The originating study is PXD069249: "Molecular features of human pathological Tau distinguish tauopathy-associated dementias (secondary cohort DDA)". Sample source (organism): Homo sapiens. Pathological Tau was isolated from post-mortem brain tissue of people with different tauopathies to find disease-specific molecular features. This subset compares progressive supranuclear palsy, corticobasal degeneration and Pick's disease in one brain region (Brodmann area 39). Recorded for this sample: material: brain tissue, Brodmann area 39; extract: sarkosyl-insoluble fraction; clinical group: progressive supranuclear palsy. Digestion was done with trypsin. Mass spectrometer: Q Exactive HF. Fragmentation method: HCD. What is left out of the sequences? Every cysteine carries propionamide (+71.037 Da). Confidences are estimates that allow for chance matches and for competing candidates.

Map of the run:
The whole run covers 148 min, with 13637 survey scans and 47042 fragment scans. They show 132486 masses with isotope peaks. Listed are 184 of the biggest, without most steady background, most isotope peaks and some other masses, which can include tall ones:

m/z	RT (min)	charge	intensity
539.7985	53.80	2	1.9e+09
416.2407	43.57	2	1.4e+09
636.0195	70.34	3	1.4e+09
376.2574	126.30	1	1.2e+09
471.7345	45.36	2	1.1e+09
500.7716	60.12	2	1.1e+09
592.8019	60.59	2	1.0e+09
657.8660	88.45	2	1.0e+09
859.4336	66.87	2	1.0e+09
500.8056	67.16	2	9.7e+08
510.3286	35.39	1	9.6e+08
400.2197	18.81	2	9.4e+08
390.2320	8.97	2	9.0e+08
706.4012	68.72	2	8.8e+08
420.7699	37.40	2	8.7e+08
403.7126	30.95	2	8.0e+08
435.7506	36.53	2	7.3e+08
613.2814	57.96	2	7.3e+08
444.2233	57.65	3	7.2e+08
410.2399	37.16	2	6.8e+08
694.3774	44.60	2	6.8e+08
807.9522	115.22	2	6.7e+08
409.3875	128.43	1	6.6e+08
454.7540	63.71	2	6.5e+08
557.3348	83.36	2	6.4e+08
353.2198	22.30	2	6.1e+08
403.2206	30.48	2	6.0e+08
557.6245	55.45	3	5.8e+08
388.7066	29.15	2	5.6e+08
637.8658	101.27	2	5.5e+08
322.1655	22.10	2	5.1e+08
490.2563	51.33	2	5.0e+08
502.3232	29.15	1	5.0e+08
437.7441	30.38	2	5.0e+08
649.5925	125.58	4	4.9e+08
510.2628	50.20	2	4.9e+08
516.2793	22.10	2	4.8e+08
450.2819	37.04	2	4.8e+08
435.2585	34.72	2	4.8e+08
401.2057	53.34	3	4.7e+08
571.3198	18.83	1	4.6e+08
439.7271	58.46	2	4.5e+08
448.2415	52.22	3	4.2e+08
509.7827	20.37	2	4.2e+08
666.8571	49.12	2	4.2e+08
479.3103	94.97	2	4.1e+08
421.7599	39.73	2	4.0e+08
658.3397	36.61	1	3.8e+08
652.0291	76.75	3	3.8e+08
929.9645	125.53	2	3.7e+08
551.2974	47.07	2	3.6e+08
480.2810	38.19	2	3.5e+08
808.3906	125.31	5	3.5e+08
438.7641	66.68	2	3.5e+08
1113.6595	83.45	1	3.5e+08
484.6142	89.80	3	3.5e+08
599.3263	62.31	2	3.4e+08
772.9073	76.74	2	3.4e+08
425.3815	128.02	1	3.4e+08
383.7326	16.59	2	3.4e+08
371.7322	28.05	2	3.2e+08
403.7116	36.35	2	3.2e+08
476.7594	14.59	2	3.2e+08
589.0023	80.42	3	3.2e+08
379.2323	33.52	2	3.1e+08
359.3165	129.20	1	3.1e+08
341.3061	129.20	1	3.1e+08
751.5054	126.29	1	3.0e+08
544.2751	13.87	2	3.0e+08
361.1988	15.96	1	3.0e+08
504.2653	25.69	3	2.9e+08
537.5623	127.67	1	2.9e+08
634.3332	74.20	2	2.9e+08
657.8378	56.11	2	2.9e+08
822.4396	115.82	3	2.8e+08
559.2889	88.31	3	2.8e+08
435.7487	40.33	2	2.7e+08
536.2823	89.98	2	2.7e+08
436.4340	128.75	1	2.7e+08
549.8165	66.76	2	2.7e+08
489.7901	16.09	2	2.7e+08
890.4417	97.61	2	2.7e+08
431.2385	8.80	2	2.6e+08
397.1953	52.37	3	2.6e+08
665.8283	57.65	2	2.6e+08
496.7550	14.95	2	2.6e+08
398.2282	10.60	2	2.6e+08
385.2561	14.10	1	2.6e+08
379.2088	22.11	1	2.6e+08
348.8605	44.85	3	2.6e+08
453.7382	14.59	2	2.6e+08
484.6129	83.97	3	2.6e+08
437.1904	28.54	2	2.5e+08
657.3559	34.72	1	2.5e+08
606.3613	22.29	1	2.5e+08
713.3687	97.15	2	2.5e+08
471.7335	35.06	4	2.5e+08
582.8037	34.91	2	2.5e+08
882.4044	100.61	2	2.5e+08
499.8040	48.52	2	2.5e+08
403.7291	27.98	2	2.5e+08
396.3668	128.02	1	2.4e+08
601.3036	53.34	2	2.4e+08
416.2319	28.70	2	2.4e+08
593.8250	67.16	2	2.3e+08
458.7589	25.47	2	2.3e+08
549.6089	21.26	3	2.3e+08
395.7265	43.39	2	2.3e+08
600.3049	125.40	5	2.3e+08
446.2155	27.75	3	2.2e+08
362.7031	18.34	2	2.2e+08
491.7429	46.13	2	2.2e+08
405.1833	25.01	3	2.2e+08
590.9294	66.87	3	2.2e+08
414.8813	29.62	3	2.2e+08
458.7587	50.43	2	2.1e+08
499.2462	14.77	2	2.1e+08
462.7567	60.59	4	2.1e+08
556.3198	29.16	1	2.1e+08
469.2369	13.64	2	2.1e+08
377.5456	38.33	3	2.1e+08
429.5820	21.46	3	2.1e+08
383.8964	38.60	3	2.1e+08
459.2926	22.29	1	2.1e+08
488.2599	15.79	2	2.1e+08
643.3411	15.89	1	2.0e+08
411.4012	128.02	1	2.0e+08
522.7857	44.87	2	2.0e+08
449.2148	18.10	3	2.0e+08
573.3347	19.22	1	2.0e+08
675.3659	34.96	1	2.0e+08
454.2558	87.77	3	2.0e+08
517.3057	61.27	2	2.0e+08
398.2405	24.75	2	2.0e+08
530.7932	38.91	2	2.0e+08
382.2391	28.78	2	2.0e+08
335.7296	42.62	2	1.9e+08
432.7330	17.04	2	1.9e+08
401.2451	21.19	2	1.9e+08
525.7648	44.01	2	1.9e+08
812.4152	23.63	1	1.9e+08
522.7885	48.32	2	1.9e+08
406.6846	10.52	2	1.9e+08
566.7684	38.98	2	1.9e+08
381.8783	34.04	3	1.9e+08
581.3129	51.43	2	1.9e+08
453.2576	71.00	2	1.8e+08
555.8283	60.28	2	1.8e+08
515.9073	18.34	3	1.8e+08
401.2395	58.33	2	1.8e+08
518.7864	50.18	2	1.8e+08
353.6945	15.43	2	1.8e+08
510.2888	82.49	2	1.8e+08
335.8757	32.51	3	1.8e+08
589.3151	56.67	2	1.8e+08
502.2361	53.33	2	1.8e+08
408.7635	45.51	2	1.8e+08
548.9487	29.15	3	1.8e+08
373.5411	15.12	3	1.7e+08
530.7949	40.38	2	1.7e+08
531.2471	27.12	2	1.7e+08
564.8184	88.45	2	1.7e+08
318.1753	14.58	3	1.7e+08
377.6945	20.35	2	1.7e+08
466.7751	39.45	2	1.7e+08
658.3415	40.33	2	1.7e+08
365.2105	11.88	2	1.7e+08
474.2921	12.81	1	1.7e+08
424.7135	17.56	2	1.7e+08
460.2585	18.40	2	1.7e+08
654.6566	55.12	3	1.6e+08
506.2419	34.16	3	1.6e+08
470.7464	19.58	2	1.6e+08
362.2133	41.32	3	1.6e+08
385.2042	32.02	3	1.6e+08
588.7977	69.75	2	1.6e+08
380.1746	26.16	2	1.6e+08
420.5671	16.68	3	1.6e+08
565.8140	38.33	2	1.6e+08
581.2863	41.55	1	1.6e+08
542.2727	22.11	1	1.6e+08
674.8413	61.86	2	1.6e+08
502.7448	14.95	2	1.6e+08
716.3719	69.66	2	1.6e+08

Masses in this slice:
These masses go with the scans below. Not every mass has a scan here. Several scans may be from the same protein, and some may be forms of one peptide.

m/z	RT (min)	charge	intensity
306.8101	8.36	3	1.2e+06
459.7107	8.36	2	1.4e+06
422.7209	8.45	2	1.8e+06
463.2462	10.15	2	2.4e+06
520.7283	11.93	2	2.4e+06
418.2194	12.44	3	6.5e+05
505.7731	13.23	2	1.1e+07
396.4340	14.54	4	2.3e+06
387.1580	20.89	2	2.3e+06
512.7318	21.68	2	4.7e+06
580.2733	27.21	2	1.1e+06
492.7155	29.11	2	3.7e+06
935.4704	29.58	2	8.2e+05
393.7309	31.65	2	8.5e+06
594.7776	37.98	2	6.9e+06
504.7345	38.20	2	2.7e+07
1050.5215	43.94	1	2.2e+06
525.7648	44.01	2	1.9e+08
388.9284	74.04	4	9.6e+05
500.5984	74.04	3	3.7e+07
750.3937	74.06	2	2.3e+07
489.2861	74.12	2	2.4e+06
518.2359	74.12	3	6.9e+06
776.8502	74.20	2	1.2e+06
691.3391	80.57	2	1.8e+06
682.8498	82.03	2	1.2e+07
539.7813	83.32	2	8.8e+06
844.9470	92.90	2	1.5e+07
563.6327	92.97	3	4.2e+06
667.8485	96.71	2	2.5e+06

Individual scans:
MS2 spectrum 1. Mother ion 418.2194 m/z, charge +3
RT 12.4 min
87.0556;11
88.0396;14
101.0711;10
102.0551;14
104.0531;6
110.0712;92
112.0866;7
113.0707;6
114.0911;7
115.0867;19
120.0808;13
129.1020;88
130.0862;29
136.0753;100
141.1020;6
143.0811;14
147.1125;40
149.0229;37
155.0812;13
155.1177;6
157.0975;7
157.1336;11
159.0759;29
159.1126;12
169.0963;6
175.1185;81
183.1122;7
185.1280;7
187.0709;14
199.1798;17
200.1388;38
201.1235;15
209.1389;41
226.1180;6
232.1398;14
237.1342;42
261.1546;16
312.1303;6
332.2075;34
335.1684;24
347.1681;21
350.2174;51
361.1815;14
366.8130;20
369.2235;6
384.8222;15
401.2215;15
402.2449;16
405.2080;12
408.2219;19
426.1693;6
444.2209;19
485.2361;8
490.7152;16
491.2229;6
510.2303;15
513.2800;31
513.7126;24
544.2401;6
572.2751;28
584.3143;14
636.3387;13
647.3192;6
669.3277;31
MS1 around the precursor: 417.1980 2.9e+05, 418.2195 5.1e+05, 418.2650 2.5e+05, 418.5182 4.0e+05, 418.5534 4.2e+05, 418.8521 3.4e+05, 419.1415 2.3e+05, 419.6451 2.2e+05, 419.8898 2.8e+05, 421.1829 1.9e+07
Peptide matches:
1. HVIYAPSSHNK | 99%
From: Glutamate carboxypeptidase 2 (FOLH1, Q04609) (or a close relative)
Ion assignments: 147.1125 is y1+ +K, 261.1546 is y2+ +N, 572.2751 is y5+ +SSH, 669.3277 is y6+ +P, 335.1684 is y6++, 237.1342 is b2+ +HV, 350.2174 is b3+ +I, 513.2800 is b4+ +Y, 584.3143 is b5+ +A, 129.1020 is y1-H2O+, 130.0862 is y1-NH3+, 332.2075 is b3-H2O+, 209.1389 is a2+, 141.1020 is int. AP-CO, 169.0963 is int. AP, 312.1303 is int. SSH, 426.1693 is int. SSHN, 87.0556 is imm(N), 110.0712 is imm(H), 136.0753 is imm(Y)

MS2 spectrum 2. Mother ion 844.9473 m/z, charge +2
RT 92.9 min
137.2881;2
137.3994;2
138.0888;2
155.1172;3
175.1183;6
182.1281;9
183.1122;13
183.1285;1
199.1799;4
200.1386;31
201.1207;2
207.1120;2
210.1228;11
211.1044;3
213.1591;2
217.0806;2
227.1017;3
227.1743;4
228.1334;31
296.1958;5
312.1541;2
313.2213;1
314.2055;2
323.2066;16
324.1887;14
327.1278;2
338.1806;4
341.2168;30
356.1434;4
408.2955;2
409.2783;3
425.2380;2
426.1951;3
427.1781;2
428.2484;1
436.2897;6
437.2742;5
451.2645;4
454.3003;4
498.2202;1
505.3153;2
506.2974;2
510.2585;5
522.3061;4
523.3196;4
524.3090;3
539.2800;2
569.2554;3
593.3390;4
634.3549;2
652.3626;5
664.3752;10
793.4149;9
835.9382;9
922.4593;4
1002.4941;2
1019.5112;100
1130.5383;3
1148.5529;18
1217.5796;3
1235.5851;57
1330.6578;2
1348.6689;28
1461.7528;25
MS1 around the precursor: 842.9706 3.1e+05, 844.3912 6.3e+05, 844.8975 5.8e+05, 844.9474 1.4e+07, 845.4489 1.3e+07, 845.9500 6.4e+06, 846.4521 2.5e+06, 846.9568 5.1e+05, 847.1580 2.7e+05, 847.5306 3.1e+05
Peptide matches:
1. QVLLSEPEEAAALYR | 99%
From: Acylamino-acid-releasing enzyme (APEH, P13798)
Ion assignments: 175.1183 is y1+ +R, 338.1806 is y2+ +Y, 451.2645 is y3+ +L, 522.3061 is y4+ +A, 593.3390 is y5+ +A, 664.3752 is y6+ +A, 793.4149 is y7+ +E, 922.4593 is y8+ +E, 1019.5112 is y9+ +P, 510.2585 is y9++, 1148.5529 is y10+ +E, 1235.5851 is y11+ +S, 1348.6689 is y12+ +L, 1461.7528 is y13+ +L, 228.1334 is b2+ +QV, 341.2168 is b3+ +L, 454.3003 is b4+ +L, 1002.4941 is y9-NH3+, 1130.5383 is y10-H2O+, 1217.5796 is y11-H2O+, 1330.6578 is y12-H2O+, 210.1228 is b2-H2O+, 211.1044 is b2-NH3+, 323.2066 is b3-H2O+, 324.1887 is b3-NH3+, 436.2897 is b4-H2O+, 437.2742 is b4-NH3+, 523.3196 is b5-H2O+, 524.3090 is b5-NH3+, 652.3626 is b6-H2O+, 200.1386 is a2+, 313.2213 is a3+, 835.9382 is precursor-H2O++, 183.1122 is int. LS-H2O, 199.1799 is int. LL-CO, 201.1207 is int. LS, 213.1591 is int. VL, 217.0806 is int. SE, 227.1017 is int. EP, 227.1743 is int. LL, 296.1958 is int. LLS-H2O, 314.2055 is int. LLS, 356.1434 is int. EPE, 427.1781 is int. PEEA, 498.2202 is int. PEEAA, 569.2554 is int. PEEAAA

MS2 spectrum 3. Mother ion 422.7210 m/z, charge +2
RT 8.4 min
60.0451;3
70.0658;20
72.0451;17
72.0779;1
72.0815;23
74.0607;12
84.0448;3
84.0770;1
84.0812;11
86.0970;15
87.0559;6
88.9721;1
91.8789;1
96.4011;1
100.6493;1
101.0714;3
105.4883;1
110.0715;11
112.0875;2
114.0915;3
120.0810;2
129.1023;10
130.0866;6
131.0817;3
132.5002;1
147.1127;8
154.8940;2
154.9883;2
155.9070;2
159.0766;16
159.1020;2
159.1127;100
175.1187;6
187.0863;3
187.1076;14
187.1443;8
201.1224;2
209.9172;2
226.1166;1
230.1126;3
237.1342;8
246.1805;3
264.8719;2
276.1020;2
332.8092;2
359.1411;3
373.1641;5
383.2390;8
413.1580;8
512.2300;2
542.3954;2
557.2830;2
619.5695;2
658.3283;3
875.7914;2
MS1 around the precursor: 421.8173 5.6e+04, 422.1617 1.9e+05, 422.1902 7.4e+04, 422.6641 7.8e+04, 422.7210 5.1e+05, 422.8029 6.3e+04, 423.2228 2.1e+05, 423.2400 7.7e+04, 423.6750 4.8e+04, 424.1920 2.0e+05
Peptide matches:
1. SVTCHVK | 98%
From: Immunoglobulin heavy constant alpha 1 (IGHA1, P01876) (or a close relative)
Ion assignments: 147.1127 is y1+ +K, 246.1805 is y2+ +V, 383.2390 is y3+ +H, 557.2830 is y4+ +C, 658.3283 is y5+ +T, 187.1076 is b2+ +SV, 129.1023 is y1-H2O+, 130.0866 is y1-NH3+, 60.0451 is a1+, 159.1127 is a2+, 201.1224 is int. VT, 237.1342 is int. HV, 276.1020 is int. TC, 413.1580 is int. TCH, 512.2300 is int. VTCH, 72.0815 is imm(V), 74.0607 is imm(T), 84.0812 is imm(K-NH3), 110.0715 is imm(H)

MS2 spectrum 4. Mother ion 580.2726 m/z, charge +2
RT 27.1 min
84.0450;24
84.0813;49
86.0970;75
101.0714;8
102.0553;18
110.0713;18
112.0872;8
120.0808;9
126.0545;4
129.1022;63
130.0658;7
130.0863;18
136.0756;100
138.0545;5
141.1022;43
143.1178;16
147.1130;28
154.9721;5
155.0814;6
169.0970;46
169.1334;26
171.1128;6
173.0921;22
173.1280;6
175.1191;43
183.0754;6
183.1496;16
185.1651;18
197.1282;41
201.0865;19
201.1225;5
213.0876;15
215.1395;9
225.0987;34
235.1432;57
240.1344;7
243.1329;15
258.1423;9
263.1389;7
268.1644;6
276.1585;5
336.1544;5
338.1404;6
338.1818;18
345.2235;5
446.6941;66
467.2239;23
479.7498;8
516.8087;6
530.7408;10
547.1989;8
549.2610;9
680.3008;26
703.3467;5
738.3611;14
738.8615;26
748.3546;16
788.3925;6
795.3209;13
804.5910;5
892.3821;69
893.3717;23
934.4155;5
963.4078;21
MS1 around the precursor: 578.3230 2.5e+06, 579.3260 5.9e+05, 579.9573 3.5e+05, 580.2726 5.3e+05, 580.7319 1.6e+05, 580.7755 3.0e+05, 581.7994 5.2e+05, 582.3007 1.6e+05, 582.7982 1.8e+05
Peptide matches:
1. VPAPDMSTGER | 99%
From: Glutamate dehydrogenase 1, mitochondrial (GLUD1, P00367)
Ion assignments: 175.1191 is y1+ +R, 549.2610 is y5+, 680.3008 is y6+ +M, 795.3209 is y7+ +D, 892.3821 is y8+ +P, 446.6941 is y8++, 963.4078 is y9+ +A, 530.7408 is y10++ +P, 197.1282 is b2+ +VP, 268.1644 is b3+ +A, 169.1334 is a2+, 84.0450 is imm(E-H2O), 102.0553 is imm(E), 112.0872 is imm(R-NH3)

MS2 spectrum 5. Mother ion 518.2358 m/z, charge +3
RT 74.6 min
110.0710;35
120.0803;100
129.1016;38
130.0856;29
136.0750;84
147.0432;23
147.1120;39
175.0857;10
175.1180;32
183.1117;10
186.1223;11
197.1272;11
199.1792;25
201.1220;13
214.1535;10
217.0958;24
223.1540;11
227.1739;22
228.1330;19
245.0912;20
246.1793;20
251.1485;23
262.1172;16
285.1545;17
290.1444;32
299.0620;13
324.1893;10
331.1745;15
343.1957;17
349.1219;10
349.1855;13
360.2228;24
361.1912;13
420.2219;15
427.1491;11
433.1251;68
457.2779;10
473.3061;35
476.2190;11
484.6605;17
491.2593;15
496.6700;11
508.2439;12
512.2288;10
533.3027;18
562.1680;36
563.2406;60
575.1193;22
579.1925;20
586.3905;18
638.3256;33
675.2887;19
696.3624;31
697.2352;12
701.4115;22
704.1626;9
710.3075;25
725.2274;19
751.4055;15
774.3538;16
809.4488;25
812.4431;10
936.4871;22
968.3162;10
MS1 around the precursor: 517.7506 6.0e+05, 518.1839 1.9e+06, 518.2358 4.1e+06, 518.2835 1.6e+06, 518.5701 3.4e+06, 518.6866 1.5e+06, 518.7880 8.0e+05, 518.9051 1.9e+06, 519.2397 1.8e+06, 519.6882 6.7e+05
Peptide matches:
1. HLQEYQDLLNVK, carrying an iron(III) ion in place of three protons (+52.911 Da) at an undetermined site | 90%
From: Glial fibrillary acidic protein (GFAP, P14136)
Ion assignments: 147.1120 is y1+ +K, 246.1793 is y2+ +V, 360.2228 is y3+ +N, 473.3061 is y4+ +L, 586.3905 is y5+ +L, 701.4115 is y6+ +D, 251.1485 is b2+ +HL, 129.1016 is y1-H2O+, 130.0856 is y1-NH3+, 343.1957 is y3-NH3+, 812.4431 is y7-NH3+, 223.1540 is a2+, 512.2288 is precursor-H2O+++, 110.0710 is imm(H), 136.0750 is imm(Y)

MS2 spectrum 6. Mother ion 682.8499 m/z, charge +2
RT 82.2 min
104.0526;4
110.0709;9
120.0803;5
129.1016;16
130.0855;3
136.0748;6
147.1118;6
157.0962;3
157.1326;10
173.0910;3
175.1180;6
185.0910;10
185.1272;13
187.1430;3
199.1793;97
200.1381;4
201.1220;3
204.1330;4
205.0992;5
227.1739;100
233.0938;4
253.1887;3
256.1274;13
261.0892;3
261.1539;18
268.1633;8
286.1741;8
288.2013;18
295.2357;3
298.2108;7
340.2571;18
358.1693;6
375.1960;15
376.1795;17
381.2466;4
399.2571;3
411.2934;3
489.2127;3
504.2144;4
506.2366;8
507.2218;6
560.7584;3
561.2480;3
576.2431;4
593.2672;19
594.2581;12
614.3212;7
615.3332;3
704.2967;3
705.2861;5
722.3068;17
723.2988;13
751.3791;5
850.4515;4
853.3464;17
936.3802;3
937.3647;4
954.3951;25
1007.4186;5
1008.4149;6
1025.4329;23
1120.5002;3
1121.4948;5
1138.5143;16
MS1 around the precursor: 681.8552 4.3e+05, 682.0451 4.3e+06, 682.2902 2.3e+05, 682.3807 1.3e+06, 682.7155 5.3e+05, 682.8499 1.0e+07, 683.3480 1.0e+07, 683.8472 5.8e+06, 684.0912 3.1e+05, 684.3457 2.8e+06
Peptide matches:
1. LLLATMESMNGGK | 99%
From: Aldehyde dehydrogenase 1A1 (ALDH1A1, P00352)
Ion assignments: 147.1118 is y1+ +K, 204.1330 is y2+ +G, 261.1539 is y3+ +G, 375.1960 is y4+ +N, 506.2366 is y5+ +M, 593.2672 is y6+ +S, 722.3068 is y7+ +E, 853.3464 is y8+ +M, 954.3951 is y9+ +T, 1025.4329 is y10+ +A, 1138.5143 is y11+ +L, 227.1739 is b2+ +LL, 340.2571 is b3+ +L, 411.2934 is b4+ +A, 129.1016 is y1-H2O+, 130.0855 is y1-NH3+, 358.1693 is y4-NH3+, 489.2127 is y5-NH3+, 576.2431 is y6-NH3+, 704.2967 is y7-H2O+, 705.2861 is y7-NH3+, 936.3802 is y9-H2O+, 937.3647 is y9-NH3+, 1007.4186 is y10-H2O+, 1008.4149 is y10-NH3+, 504.2144 is y10-H2O++, 1120.5002 is y11-H2O+, 1121.4948 is y11-NH3+, 560.7584 is y11-H2O++, 561.2480 is y11-NH3++, 199.1793 is a2+, 157.1326 is int. LA-CO, 173.0910 is int. AT, 185.1272 is int. LA, 205.0992 is int. TM-CO, 233.0938 is int. TM, 261.0892 is int. ME, 268.1633 is int. LAT-H2O, 286.1741 is int. LAT, 298.2108 is int. LLA, 399.2571 is int. LLAT, 104.0526 is imm(M)

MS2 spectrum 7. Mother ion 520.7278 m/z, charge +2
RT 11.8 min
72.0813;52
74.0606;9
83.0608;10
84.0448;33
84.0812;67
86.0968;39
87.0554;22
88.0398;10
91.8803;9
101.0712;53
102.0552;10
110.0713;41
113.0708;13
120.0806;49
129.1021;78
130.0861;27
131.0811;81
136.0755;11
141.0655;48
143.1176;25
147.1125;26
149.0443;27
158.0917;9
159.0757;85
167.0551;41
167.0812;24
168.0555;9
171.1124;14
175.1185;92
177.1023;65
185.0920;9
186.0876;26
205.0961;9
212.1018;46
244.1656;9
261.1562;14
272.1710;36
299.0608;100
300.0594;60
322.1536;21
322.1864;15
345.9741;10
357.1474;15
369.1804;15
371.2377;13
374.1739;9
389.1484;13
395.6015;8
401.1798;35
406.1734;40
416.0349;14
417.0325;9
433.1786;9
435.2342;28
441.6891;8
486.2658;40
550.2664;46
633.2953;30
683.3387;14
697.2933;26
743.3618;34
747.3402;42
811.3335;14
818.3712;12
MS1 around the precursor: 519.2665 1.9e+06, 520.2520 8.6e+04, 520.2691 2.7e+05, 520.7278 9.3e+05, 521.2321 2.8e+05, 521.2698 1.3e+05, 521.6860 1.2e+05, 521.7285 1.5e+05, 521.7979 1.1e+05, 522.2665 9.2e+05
Peptide matches:
1. ASANM[Oxidation]DLM[Oxidation]R | 99%
From: Cytosol aminopeptidase (LAP3, P28838)
Ion assignments: 175.1185 is y1+ +R, 322.1536 is y2+ +M[Oxidation], 435.2342 is y3+ +L, 550.2664 is y4+ +D, 697.2933 is y5+ +M[Oxidation], 811.3335 is y6+ +N, 406.1734 is y6++, 441.6891 is y7++ +A, 159.0757 is b2+ +AS, 158.0917 is y1-NH3+, 371.2377 is y3-CH4SO+, 486.2658 is y4-CH4SO+, 633.2953 is y5-CH4SO+, 747.3402 is y6-CH4SO+, 374.1739 is y6-CH4SO++, 433.1786 is y7-NH3++, 141.0655 is b2-H2O+, 212.1018 is b3-H2O+, 131.0811 is a2+, 86.0968 is imm(L/I), 87.0554 is imm(N), 88.0398 is imm(D)

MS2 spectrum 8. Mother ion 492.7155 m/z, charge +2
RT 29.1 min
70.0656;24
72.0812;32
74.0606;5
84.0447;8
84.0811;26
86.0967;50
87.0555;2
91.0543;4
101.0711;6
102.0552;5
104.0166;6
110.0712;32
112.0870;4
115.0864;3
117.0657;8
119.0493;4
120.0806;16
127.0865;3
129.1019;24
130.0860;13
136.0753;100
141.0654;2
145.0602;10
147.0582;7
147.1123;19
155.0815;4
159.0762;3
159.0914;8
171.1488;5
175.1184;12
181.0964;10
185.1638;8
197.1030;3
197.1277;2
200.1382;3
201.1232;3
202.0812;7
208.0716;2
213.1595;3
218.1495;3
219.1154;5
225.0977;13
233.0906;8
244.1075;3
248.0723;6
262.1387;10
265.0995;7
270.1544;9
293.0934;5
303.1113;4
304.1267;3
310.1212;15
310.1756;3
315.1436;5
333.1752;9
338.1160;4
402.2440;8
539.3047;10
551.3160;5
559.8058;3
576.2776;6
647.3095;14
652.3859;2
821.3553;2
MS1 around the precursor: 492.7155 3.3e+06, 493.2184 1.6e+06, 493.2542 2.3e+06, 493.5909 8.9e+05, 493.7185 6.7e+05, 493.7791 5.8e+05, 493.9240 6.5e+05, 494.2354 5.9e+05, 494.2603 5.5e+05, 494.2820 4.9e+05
Peptide matches:
1. YCAGWADK | 99%
From: Aldehyde dehydrogenase 1A1 (ALDH1A1, P00352)
Ion assignments: 147.1123 is y1+ +K, 262.1387 is y2+ +D, 333.1752 is y3+ +A, 576.2776 is y5+ +GW, 647.3095 is y6+ +A, 821.3553 is y7+ +C, 338.1160 is b2+ +YC, 129.1019 is y1-H2O+, 130.0860 is y1-NH3+, 310.1212 is a2+, 303.1113 is int. CAG, 315.1436 is int. AGW, 84.0811 is imm(K-NH3), 136.0753 is imm(Y), 159.0914 is imm(W)

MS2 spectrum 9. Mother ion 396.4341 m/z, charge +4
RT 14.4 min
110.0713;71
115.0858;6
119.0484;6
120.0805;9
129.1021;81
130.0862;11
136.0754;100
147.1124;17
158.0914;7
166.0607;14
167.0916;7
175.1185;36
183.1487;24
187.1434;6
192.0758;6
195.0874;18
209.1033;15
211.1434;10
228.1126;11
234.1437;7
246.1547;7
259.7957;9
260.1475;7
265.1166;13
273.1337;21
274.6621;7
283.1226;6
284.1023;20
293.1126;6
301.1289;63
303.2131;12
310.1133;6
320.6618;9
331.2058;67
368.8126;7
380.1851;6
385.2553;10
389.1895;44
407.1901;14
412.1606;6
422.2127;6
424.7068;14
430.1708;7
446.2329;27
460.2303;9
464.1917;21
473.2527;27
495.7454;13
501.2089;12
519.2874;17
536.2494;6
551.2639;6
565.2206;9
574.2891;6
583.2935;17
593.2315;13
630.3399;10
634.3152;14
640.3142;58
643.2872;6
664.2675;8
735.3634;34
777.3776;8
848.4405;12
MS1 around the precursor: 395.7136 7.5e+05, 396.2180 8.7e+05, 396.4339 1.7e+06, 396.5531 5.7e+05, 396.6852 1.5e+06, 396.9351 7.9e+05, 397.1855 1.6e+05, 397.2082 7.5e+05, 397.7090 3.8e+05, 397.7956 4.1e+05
Peptide matches:
1. YHYEAAAHGHDGVR | 99%
From: Hyaluronan and proteoglycan link protein 4 (HAPLN4, Q86UW8)
Ion assignments: 175.1185 is y1+ +R, 331.2058 is y3+ +GV, 446.2329 is y4+ +D, 583.2935 is y5+ +H, 640.3142 is y6+ +G, 320.6618 is y6++, 777.3776 is y7+ +H, 389.1895 is y7++, 259.7957 is y7+++, 424.7068 is y8++ +A, 460.2303 is y9++ +A, 495.7454 is y10++ +A, 301.1289 is b2+ +YH, 464.1917 is b3+ +Y, 593.2315 is b4+ +E, 664.2675 is b5+ +A, 158.0914 is y1-NH3+, 380.1851 is y7-H2O++, 551.2639 is y11-H2O++, 283.1226 is b2-H2O+, 273.1337 is a2+, 167.0916 is int. HG-CO, 195.0874 is int. HG, 209.1033 is int. AH, 265.1166 is int. YE-CO, 293.1126 is int. YE, 310.1133 is int. GHD, 412.1606 is int. HYE-H2O, 430.1708 is int. HYE, 501.2089 is int. HYEA, 110.0713 is imm(H), 136.0754 is imm(Y)

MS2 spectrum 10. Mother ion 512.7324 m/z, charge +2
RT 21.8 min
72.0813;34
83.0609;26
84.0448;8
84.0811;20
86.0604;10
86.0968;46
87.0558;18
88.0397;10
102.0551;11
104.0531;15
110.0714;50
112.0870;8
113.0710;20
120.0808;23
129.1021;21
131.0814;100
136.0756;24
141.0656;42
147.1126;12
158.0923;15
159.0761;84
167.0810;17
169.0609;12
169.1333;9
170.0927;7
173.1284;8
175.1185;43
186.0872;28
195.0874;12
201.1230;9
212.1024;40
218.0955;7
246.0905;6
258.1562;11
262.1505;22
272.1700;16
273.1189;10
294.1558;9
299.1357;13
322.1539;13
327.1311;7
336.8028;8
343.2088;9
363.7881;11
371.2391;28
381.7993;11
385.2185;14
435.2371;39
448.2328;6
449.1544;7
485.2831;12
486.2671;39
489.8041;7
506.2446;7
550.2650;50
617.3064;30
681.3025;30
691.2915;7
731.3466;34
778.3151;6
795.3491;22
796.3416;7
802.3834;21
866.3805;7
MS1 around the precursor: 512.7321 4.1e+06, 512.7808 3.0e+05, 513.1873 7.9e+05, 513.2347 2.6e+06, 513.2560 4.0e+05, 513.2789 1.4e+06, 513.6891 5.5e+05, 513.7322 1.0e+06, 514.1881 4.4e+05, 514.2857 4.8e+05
Against scan 7, this peptide measures about 15.99 Da lighter. Shared peaks include scan 7's b2+, y1+, y2+, y3+ and y4+. Moved by the same mass: scan 7's y5+ to 681.3025, y6+ to 795.3491.
Peptide matches:
1. ASANMDLM[Oxidation]R | 99%
From: Cytosol aminopeptidase (LAP3, P28838)
Ion assignments: 175.1185 is y1+ +R, 322.1539 is y2+ +M[Oxidation], 435.2371 is y3+ +L, 550.2650 is y4+ +D, 681.3025 is y5+ +M, 795.3491 is y6+ +N, 866.3805 is y7+ +A, 159.0761 is b2+ +AS, 158.0923 is y1-NH3+, 258.1562 is y2-CH4SO+, 371.2391 is y3-CH4SO+, 486.2671 is y4-CH4SO+, 617.3064 is y5-CH4SO+, 731.3466 is y6-CH4SO+, 778.3151 is y6-NH3+, 802.3834 is y7-CH4SO+, 141.0656 is b2-H2O+, 212.1024 is b3-H2O+, 327.1311 is b4-NH3+, 131.0814 is a2+, 186.0872 is int. AN, 218.0955 is int. NM-CO, 246.0905 is int. NM, 273.1189 is int. SAN, 86.0968 is imm(L/I), 87.0558 is imm(N), 88.0397 is imm(D), 104.0531 is imm(M), 112.0870 is imm(R-NH3)

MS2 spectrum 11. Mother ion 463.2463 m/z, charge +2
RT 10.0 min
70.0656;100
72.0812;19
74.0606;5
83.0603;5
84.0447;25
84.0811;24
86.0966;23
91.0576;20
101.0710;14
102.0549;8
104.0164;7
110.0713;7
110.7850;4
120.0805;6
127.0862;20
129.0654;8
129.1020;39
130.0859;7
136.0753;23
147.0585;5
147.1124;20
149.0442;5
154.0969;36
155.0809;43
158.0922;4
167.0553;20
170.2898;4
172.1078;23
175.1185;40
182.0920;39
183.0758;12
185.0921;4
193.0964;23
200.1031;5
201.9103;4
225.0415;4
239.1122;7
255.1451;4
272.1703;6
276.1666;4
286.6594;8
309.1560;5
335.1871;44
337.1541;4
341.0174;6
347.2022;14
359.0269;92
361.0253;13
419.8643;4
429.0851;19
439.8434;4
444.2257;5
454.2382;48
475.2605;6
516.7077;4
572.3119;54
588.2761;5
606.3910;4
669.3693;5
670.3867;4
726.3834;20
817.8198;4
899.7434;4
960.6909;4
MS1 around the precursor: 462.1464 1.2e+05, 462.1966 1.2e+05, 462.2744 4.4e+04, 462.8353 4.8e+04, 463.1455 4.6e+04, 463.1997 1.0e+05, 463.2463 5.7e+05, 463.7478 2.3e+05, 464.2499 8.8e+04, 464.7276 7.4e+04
Peptide matches:
1. QAGPPQATR | 99%
From: Synapsin-1 (SYN1, P17600)
Ion assignments: 175.1185 is y1+ +R, 276.1666 is y2+ +T, 347.2022 is y3+ +A, 475.2605 is y4+ +Q, 572.3119 is y5+ +P, 286.6594 is y5++, 669.3693 is y6+ +P, 335.1871 is y6++, 726.3834 is y7+ +G, 200.1031 is b2+ +QA, 158.0922 is y1-NH3+, 182.0920 is b2-H2O+, 183.0758 is b2-NH3+, 239.1122 is b3-H2O+, 337.1541 is b4-NH3+, 101.0710 is a1+, 172.1078 is a2+, 454.2382 is precursor-H2O++, 127.0862 is int. GP-CO, 129.0654 is int. AG, 155.0809 is int. GP, 70.0656 is imm(P), 74.0606 is imm(T), 84.0447 is imm(Q-NH3)

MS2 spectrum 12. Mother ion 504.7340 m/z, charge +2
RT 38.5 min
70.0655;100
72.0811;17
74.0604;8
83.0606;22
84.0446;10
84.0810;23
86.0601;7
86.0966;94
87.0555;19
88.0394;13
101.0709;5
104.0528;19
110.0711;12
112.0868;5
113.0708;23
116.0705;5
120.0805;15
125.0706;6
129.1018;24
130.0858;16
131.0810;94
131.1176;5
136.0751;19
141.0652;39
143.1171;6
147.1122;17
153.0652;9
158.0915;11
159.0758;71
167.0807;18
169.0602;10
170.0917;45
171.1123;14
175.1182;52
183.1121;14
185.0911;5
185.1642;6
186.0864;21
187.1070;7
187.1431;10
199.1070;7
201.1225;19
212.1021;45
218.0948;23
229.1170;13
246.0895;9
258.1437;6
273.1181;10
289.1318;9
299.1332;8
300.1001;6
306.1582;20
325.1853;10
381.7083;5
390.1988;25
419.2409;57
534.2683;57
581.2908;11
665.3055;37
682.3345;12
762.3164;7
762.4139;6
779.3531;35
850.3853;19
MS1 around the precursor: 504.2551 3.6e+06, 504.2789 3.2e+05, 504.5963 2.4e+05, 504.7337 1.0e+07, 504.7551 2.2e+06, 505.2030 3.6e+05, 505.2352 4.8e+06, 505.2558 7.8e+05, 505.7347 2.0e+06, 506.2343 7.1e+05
Against scan 10, the neutral mass is about 16.00 Da lighter. The peaks in common include that scan's b2+ and y1+. Shifted by that mass: scan 10's y2+ to 306.1582, y3+ to 419.2409, y4+ to 534.2683, y5+ to 665.3055, y6+ to 779.3531.
Peptide matches:
1. ASANMDLMR | 99%
From: Cytosol aminopeptidase (LAP3, P28838)
Ion assignments: 175.1182 is y1+ +R, 306.1582 is y2+ +M, 419.2409 is y3+ +L, 534.2683 is y4+ +D, 665.3055 is y5+ +M, 779.3531 is y6+ +N, 850.3853 is y7+ +A, 159.0758 is b2+ +AS, 158.0915 is y1-NH3+, 289.1318 is y2-NH3+, 141.0652 is b2-H2O+, 212.1021 is b3-H2O+, 131.0810 is a2+, 186.0864 is int. AN, 201.1225 is int. DL-CO, 218.0948 is int. NM-CO, 229.1170 is int. DL, 246.0895 is int. NM, 273.1181 is int. SAN, 86.0966 is imm(L/I), 87.0555 is imm(N), 88.0394 is imm(D), 104.0528 is imm(M), 112.0868 is imm(R-NH3)

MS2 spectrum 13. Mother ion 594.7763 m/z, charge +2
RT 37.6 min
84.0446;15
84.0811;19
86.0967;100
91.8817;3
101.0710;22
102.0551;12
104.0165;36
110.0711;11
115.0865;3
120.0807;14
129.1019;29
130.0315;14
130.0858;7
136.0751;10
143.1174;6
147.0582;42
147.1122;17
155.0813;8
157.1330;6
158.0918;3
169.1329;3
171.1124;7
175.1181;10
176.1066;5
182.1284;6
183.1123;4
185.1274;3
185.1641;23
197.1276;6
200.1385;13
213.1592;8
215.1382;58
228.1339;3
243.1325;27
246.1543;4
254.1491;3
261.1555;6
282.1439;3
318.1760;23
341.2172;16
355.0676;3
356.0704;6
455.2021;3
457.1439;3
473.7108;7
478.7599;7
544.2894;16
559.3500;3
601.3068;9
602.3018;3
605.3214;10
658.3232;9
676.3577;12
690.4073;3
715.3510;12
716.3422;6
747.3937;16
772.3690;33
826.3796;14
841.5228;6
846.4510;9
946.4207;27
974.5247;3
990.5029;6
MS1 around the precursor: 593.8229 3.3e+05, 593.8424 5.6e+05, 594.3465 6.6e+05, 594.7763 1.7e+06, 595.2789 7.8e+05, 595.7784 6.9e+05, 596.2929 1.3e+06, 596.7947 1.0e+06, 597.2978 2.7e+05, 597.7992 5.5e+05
Peptide matches:
1. LECGGGPWGNK | 99%
From: Aldehyde dehydrogenase 1A1 (ALDH1A1, P00352)
Ion assignments: 147.1122 is y1+ +K, 261.1555 is y2+ +N, 318.1760 is y3+ +G, 601.3068 is y5+ +PW, 658.3232 is y6+ +G, 715.3510 is y7+ +G, 772.3690 is y8+ +G, 946.4207 is y9+ +C, 473.7108 is y9++, 243.1325 is b2+ +LE, 129.1019 is y1-H2O+, 130.0858 is y1-NH3+, 215.1382 is a2+, 155.0813 is int. GP, 455.2021 is int. PWGN, 84.0446 is imm(E-H2O), 84.0811 is imm(K-NH3), 86.0967 is imm(L/I), 102.0551 is imm(E)

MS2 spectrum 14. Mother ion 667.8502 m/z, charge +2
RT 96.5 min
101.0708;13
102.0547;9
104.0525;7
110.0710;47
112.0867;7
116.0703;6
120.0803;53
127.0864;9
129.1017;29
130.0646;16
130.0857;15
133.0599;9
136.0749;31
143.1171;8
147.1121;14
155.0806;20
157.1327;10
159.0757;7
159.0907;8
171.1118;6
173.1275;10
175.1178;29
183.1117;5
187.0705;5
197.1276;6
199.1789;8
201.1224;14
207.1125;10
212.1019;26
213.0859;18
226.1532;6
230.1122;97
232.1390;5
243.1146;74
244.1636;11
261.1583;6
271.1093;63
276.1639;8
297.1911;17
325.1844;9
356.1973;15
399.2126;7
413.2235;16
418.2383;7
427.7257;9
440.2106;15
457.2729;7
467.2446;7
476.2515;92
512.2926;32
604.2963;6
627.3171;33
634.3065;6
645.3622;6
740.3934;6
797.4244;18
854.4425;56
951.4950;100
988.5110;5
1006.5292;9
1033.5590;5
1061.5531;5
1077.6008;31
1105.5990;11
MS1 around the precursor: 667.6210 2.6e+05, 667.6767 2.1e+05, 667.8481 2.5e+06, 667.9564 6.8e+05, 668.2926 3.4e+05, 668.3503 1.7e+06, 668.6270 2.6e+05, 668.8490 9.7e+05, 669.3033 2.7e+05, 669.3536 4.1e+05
Peptide matches:
1. SAAVFIQAWWR | 90%
From: IQ domain-containing protein F5 (IQCF5, A8MTL0)
Ion assignments: 175.1178 is y1+ +R, 1006.5292 is y7+, 1105.5990 is y8+ +V, 159.0757 is b2+ +SA, 230.1122 is b3+ +A, 476.2515 is b5+ +VF, 212.1019 is b3-H2O+, 101.0708 is imm(Q), 112.0867 is imm(R-NH3), 120.0803 is imm(F), 159.0907 is imm(W)

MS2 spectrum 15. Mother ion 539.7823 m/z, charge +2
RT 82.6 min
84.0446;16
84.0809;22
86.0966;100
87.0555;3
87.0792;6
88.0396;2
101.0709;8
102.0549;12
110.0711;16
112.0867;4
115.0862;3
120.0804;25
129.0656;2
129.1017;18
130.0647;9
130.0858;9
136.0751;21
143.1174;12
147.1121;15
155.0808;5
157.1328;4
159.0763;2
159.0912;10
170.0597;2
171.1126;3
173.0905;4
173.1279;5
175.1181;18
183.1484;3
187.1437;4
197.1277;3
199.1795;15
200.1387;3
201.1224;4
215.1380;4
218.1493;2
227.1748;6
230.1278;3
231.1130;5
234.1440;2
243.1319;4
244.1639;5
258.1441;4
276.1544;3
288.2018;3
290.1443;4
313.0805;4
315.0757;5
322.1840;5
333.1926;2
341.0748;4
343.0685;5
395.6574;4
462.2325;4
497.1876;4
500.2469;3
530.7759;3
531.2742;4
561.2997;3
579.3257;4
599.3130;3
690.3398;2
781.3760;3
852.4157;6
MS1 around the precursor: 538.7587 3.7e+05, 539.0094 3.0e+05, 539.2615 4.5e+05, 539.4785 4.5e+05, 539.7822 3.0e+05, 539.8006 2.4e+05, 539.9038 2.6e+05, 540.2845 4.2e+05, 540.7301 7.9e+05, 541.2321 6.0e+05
Peptide matches:
1. QFLEVWEK | 99%
From: Acylamino-acid-releasing enzyme (APEH, P13798)
Ion assignments: 147.1121 is y1+ +K, 276.1544 is y2+ +E, 462.2325 is y3+ +W, 561.2997 is y4+ +V, 690.3398 is y5+ +E, 129.1017 is y1-H2O+, 130.0858 is y1-NH3+, 258.1441 is y2-H2O+, 500.2469 is b4-H2O+, 599.3130 is b5-H2O+, 101.0709 is a1+, 530.7759 is precursor-H2O++, 84.0446 is imm(E-H2O), 84.0809 is imm(K-NH3), 86.0966 is imm(L/I), 102.0549 is imm(E), 120.0804 is imm(F), 159.0912 is imm(W), 531.2742 is precursor-H2O++ isotope

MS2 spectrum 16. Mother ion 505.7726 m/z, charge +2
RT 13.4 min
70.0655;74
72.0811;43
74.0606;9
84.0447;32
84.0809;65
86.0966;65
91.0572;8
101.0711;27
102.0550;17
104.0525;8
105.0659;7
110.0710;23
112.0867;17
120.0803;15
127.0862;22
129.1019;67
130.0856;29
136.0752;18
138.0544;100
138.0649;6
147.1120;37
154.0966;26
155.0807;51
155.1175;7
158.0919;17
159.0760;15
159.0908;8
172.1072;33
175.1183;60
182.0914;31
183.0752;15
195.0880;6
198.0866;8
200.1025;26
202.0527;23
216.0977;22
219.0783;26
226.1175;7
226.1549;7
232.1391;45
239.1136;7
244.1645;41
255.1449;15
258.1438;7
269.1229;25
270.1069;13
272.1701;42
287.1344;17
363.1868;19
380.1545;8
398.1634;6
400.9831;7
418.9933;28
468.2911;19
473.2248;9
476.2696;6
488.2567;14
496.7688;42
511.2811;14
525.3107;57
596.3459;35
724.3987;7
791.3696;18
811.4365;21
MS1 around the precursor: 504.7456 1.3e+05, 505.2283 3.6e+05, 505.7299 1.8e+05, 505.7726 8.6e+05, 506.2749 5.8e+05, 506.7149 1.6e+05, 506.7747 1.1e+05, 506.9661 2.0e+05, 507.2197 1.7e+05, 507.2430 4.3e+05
Peptide matches:
1. QASQAGPVPR | 99%
From: Synapsin-1 (SYN1, P17600)
Ion assignments: 175.1183 is y1+ +R, 272.1701 is y2+ +P, 468.2911 is y4+ +PV, 525.3107 is y5+ +G, 596.3459 is y6+ +A, 724.3987 is y7+ +Q, 811.4365 is y8+ +S, 200.1025 is b2+ +QA, 287.1344 is b3+ +S, 158.0919 is y1-NH3+, 255.1449 is y2-NH3+, 182.0914 is b2-H2O+, 183.0752 is b2-NH3+, 269.1229 is b3-H2O+, 270.1069 is b3-NH3+, 398.1634 is b4-NH3+, 101.0711 is a1+, 172.1072 is a2+, 496.7688 is precursor-H2O++, 226.1175 is int. AGP, 70.0655 is imm(P), 72.0811 is imm(V), 84.0447 is imm(Q-NH3), 112.0867 is imm(R-NH3)

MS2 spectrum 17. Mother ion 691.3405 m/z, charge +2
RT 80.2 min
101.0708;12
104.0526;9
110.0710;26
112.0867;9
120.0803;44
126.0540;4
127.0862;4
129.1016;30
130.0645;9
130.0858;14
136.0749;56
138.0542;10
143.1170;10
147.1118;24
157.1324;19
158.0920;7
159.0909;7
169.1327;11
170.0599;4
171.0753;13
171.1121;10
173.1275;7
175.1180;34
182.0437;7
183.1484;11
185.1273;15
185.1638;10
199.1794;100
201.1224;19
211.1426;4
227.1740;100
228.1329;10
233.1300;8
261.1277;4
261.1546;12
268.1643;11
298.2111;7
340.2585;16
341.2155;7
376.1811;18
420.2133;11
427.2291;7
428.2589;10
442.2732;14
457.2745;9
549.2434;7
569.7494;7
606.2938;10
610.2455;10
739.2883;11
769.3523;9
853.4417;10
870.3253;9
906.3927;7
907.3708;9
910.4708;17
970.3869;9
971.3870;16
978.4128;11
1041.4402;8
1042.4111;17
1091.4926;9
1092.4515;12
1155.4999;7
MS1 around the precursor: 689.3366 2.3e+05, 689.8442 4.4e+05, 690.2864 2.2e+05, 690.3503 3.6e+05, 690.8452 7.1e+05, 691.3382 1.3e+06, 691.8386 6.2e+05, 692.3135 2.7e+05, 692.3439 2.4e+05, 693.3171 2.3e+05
Relative to scan 6, this peptide measures about 16.98 Da heavier. The peaks in common include scan 6's b2+, b3+, y1+ and y3+. Moved by the same mass: scan 6's y6+ to 610.2455, y7+ to 739.2883, y8+ to 870.3253, y10+ to 1042.4111, y11+ to 1155.4999.
Peptide matches:
1. LLLATMESM[Oxidation]N[Deamidated]GGK | 98%
From: Aldehyde dehydrogenase 1A1 (ALDH1A1, P00352)
Ion assignments: 147.1118 is y1+ +K, 261.1546 is y3+ +GG, 376.1811 is y4+ +N[Deamidated], 610.2455 is y6+ +SM[Oxidation], 739.2883 is y7+ +E, 870.3253 is y8+ +M, 1042.4111 is y10+ +AT, 1155.4999 is y11+ +L, 227.1740 is b2+ +LL, 340.2585 is b3+ +L, 129.1016 is y1-H2O+, 130.0858 is y1-NH3+, 907.3708 is y9-CH4SO+, 978.4128 is y10-CH4SO+, 1091.4926 is y11-CH4SO+, 199.1794 is a2+, 298.2111 is int. LLA, 104.0526 is imm(M)

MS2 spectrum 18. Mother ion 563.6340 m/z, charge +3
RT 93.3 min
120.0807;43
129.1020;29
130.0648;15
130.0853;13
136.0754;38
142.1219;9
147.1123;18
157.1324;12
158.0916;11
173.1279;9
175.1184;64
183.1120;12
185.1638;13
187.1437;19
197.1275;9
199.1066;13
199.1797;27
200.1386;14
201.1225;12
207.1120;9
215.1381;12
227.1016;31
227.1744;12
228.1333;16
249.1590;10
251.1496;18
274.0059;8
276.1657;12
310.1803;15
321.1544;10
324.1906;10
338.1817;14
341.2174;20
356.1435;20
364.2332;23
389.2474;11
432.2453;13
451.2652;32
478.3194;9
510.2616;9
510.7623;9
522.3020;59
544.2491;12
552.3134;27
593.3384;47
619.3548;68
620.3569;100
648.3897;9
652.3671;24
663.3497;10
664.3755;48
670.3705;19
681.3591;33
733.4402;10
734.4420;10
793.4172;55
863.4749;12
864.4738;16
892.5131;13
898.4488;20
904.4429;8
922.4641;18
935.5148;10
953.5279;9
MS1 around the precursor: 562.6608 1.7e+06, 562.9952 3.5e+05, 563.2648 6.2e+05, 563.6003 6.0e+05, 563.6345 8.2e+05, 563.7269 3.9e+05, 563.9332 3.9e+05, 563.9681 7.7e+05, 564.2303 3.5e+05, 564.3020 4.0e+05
Same neutral mass as scan 2, at another charge and at about the same time. The peaks in common include that scan's y2+, y3+, y4+, y5+, y6+, y7+, y8+ and y9++.
Peptide matches:
1. QVLLSEPEEAAALYR | 99%
From: Acylamino-acid-releasing enzyme (APEH, P13798)
Ion assignments: 175.1184 is y1+ +R, 338.1817 is y2+ +Y, 451.2652 is y3+ +L, 522.3020 is y4+ +A, 593.3384 is y5+ +A, 664.3755 is y6+ +A, 793.4172 is y7+ +E, 922.4641 is y8+ +E, 510.2616 is y9++ +P, 228.1333 is b2+ +QV, 341.2174 is b3+ +L, 670.3705 is b6+ +LSE, 158.0916 is y1-NH3+, 321.1544 is y2-NH3+, 904.4429 is y8-H2O+, 324.1906 is b3-NH3+, 652.3671 is b6-H2O+, 200.1386 is a2+, 356.1435 is int. EPE, 136.0754 is imm(Y), 510.7623 is y9++ isotope

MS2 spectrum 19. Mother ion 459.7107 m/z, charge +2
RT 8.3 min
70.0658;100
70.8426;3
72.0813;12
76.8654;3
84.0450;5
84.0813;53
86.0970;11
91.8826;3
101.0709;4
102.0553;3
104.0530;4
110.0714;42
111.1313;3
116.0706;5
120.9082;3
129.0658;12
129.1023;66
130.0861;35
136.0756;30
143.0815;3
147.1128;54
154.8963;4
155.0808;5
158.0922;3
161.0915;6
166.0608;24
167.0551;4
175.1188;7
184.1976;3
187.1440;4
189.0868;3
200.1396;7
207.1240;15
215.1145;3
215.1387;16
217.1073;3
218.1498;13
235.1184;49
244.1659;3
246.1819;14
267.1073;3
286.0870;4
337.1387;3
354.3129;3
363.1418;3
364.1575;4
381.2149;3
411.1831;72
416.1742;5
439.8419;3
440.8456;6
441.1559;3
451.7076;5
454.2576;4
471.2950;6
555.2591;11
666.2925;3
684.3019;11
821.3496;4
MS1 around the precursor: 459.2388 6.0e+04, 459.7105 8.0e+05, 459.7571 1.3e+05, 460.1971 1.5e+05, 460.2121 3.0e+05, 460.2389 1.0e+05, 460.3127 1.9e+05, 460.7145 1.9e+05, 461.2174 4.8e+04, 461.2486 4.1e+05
Peptide matches:
1. PHECYAK | 99%
From: Albumin (ALB, P02768)
Ion assignments: 147.1128 is y1+ +K, 218.1498 is y2+ +A, 381.2149 is y3+ +Y, 555.2591 is y4+ +C, 684.3019 is y5+ +E, 411.1831 is y6++ +H, 235.1184 is b2+ +PH, 364.1575 is b3+ +E, 129.1023 is y1-H2O+, 130.0861 is y1-NH3+, 200.1396 is y2-H2O+, 666.2925 is y5-H2O+, 217.1073 is b2-H2O+, 207.1240 is a2+, 267.1073 is int. HE, 441.1559 is int. HEC, 70.0658 is imm(P), 84.0450 is imm(E-H2O), 84.0813 is imm(K-NH3), 102.0553 is imm(E), 110.0714 is imm(H), 136.0756 is imm(Y)

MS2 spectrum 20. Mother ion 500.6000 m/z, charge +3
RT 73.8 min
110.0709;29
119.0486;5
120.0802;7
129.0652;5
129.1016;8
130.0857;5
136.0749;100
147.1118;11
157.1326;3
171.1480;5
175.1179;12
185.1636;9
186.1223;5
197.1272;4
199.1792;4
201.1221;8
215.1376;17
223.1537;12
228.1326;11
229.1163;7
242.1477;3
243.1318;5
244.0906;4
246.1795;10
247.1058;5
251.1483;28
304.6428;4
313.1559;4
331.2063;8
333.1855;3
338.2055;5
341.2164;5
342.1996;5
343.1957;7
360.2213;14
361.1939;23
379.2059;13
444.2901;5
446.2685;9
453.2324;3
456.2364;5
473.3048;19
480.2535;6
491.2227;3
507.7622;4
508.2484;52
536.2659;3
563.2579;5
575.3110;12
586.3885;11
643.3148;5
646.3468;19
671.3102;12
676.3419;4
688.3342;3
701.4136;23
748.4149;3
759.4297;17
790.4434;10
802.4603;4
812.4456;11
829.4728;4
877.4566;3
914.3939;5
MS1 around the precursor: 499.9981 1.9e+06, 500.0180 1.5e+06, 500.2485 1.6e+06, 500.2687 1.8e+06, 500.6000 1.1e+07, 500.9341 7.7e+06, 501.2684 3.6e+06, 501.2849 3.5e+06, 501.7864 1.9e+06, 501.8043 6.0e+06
Relative to scan 5, the neutral mass is about 52.91 Da lighter. Recurring here: that scan's b2+, y1+, y2+, y3+, y4+, y5+ and y6+.
Peptide matches:
1. HLQEYQDLLNVK | 99%
From: Glial fibrillary acidic protein (GFAP, P14136)
Ion assignments: 147.1118 is y1+ +K, 246.1795 is y2+ +V, 360.2213 is y3+ +N, 473.3048 is y4+ +L, 586.3885 is y5+ +L, 701.4136 is y6+ +D, 829.4728 is y7+ +Q, 251.1483 is b2+ +HL, 379.2059 is b3+ +Q, 508.2484 is b4+ +E, 671.3102 is b5+ +Y, 914.3939 is b7+ +QD, 129.1016 is y1-H2O+, 130.0857 is y1-NH3+, 343.1957 is y3-NH3+, 812.4456 is y7-NH3+, 361.1939 is b3-H2O+, 491.2227 is b4-NH3+, 223.1537 is a2+, 480.2535 is a4+, 643.3148 is a5+, 201.1221 is int. DL-CO, 228.1326 is int. LN, 229.1163 is int. DL, 242.1477 is int. LQ, 244.0906 is int. QD, 341.2164 is int. LLN, 342.1996 is int. DLL, 110.0709 is imm(H), 136.0749 is imm(Y)

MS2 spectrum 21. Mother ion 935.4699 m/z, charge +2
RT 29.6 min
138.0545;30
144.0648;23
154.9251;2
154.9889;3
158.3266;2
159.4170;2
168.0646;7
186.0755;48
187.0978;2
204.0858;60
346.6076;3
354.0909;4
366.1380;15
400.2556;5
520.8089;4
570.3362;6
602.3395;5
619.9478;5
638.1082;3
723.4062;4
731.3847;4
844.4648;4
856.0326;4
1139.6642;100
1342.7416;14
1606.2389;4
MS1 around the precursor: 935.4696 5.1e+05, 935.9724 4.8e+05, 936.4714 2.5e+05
Peptide matches:
1. MVLEFYVQQEWAAVR as its M+1 isotope | 55%
From: IQ domain-containing protein F5 (IQCF5, A8MTL0), if the peptide is right
Ion assignments: 602.3395 is y5+, 731.3847 is y6+ +E

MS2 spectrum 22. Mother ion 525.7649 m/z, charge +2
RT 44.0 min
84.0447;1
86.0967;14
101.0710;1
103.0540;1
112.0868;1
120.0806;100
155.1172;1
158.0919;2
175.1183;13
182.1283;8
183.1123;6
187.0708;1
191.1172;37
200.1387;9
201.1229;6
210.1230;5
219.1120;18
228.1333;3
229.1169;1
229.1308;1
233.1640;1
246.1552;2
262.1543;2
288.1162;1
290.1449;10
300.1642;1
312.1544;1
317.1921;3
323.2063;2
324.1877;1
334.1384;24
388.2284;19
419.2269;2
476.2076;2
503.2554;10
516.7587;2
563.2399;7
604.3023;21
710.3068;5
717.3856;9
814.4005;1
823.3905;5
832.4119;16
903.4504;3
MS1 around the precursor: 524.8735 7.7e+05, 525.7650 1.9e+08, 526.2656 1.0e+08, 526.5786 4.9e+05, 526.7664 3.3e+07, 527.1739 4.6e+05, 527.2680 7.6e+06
Peptide matches:
1. FADLTDAAAR | 99%
From: Glial fibrillary acidic protein (GFAP, P14136)
Ion assignments: 175.1183 is y1+ +R, 246.1552 is y2+ +A, 317.1921 is y3+ +A, 388.2284 is y4+ +A, 503.2554 is y5+ +D, 604.3023 is y6+ +T, 717.3856 is y7+ +L, 832.4119 is y8+ +D, 903.4504 is y9+ +A, 219.1120 is b2+ +FA, 334.1384 is b3+ +D, 158.0919 is y1-NH3+, 229.1308 is y2-NH3+, 300.1642 is y3-NH3+, 814.4005 is y8-H2O+, 191.1172 is a2+, 516.7587 is precursor-H2O++, 187.0708 is int. AD, 201.1229 is int. DL-CO, 229.1169 is int. DL, 288.1162 is int. TDA, 86.0967 is imm(L/I), 112.0868 is imm(R-NH3), 120.0806 is imm(F)

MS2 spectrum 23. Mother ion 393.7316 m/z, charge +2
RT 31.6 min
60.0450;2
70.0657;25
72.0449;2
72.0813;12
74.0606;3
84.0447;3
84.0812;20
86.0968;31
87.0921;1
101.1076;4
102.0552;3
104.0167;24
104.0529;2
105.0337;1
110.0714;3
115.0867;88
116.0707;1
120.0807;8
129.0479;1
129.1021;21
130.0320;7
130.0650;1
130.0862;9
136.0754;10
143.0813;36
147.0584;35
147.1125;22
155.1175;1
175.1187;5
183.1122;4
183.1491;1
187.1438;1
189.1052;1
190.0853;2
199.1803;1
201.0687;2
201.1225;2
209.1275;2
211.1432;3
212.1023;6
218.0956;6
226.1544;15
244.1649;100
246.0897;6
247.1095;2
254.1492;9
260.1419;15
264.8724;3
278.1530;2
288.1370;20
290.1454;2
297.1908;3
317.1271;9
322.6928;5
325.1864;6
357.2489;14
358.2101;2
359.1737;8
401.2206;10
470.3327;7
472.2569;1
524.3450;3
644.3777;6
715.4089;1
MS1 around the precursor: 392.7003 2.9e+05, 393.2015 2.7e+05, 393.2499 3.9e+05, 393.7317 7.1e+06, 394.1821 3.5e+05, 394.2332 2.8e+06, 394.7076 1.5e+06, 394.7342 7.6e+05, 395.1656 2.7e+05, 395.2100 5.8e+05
Peptide matches:
1. AACLLPK | 99%
From: Albumin (ALB, P02768)
Ion assignments: 147.1125 is y1+ +K, 244.1649 is y2+ +P, 357.2489 is y3+ +L, 470.3327 is y4+ +L, 644.3777 is y5+ +C, 322.6928 is y5++, 715.4089 is y6+ +A, 358.2101 is y6++, 143.0813 is b2+ +AA, 317.1271 is b3+ +C, 129.1021 is y1-H2O+, 130.0862 is y1-NH3+, 226.1544 is y2-H2O+, 115.0867 is a2+, 183.1491 is int. LP-CO, 211.1432 is int. LP, 218.0956 is int. AC-CO, 246.0897 is int. AC, 260.1419 is int. CL-CO, 288.1370 is int. CL, 359.1737 is int. ACL, 401.2206 is int. CLL, 472.2569 is int. ACLL, 70.0657 is imm(P), 84.0812 is imm(K-NH3), 86.0968 is imm(L/I), 101.1076 is imm(K)

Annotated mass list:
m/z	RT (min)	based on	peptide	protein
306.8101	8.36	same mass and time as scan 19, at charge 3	PHECYAK	ALB
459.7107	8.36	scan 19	PHECYAK	ALB
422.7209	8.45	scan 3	SVTCHVK	IGHA1 (or a close relative)
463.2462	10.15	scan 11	QAGPPQATR	SYN1
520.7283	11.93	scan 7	ASANM[Oxidation]DLM[Oxidation]R	LAP3
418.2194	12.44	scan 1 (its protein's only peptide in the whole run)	HVIYAPSSHNK	FOLH1 (or a close relative) (rests on one peptide)
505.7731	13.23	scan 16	QASQAGPVPR	SYN1
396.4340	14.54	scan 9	YHYEAAAHGHDGVR	HAPLN4
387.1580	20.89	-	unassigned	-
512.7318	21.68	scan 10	ASANMDLM[Oxidation]R	LAP3
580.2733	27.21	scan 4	VPAPDMSTGER	GLUD1
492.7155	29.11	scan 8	YCAGWADK	ALDH1A1
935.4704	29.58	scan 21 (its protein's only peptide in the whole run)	MVLEFYVQQEWAAVR as its M+1 isotope (uncertain)	IQCF5, if the peptide is right (rests on one peptide)
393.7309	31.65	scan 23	AACLLPK	ALB
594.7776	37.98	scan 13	LECGGGPWGNK	ALDH1A1
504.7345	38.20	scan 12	ASANMDLMR	LAP3
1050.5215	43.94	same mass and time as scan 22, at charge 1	FADLTDAAAR	GFAP
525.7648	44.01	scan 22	FADLTDAAAR	GFAP
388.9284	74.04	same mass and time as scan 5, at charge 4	HLQEYQDLLNVK, carrying an iron(III) ion in place of three protons (+52.911 Da) at an undetermined site	GFAP
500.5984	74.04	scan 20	HLQEYQDLLNVK	GFAP
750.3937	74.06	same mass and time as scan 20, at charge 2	HLQEYQDLLNVK	GFAP
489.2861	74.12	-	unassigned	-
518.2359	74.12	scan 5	HLQEYQDLLNVK with an iron(III) ion in place of three protons (+52.911 Da); the site is not settled	GFAP
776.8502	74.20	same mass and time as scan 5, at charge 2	HLQEYQDLLNVK with an iron(III) ion in place of three protons (+52.911 Da); the site is not settled	GFAP
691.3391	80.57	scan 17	LLLATMESM[Oxidation]N[Deamidated]GGK	ALDH1A1
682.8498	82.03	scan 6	LLLATMESMNGGK	ALDH1A1
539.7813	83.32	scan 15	QFLEVWEK	APEH
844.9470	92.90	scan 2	QVLLSEPEEAAALYR	APEH
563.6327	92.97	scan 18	QVLLSEPEEAAALYR	APEH
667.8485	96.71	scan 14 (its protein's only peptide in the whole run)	SAAVFIQAWWR	IQCF5 (rests on one peptide)

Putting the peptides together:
- Scans 2, 15 and 18: 2 peptides of Acylamino-acid-releasing enzyme (APEH, P13798). These scans cover residues 4-18 and 119-126 of its 732 residues.
- Scans 5, 20 and 22: 2 peptides of Glial fibrillary acidic protein (GFAP, P14136). These scans cover residues 261-270 and 345-356 of its 432 residues.
- Scans 6, 8, 13 and 17: 3 peptides of Aldehyde dehydrogenase 1A1 (ALDH1A1, P00352). These scans cover residues 101-113, 132-139 and 368-378 of its 501 residues.
- Scans 11 and 16: 2 peptides of Synapsin-1 (SYN1, P17600). These scans cover residues 557-565 and 603-612 of its 705 residues.
- Scans 19 and 23: 2 peptides of Albumin (ALB, P02768). These scans cover residues 199-205 and 390-396 of its 609 residues.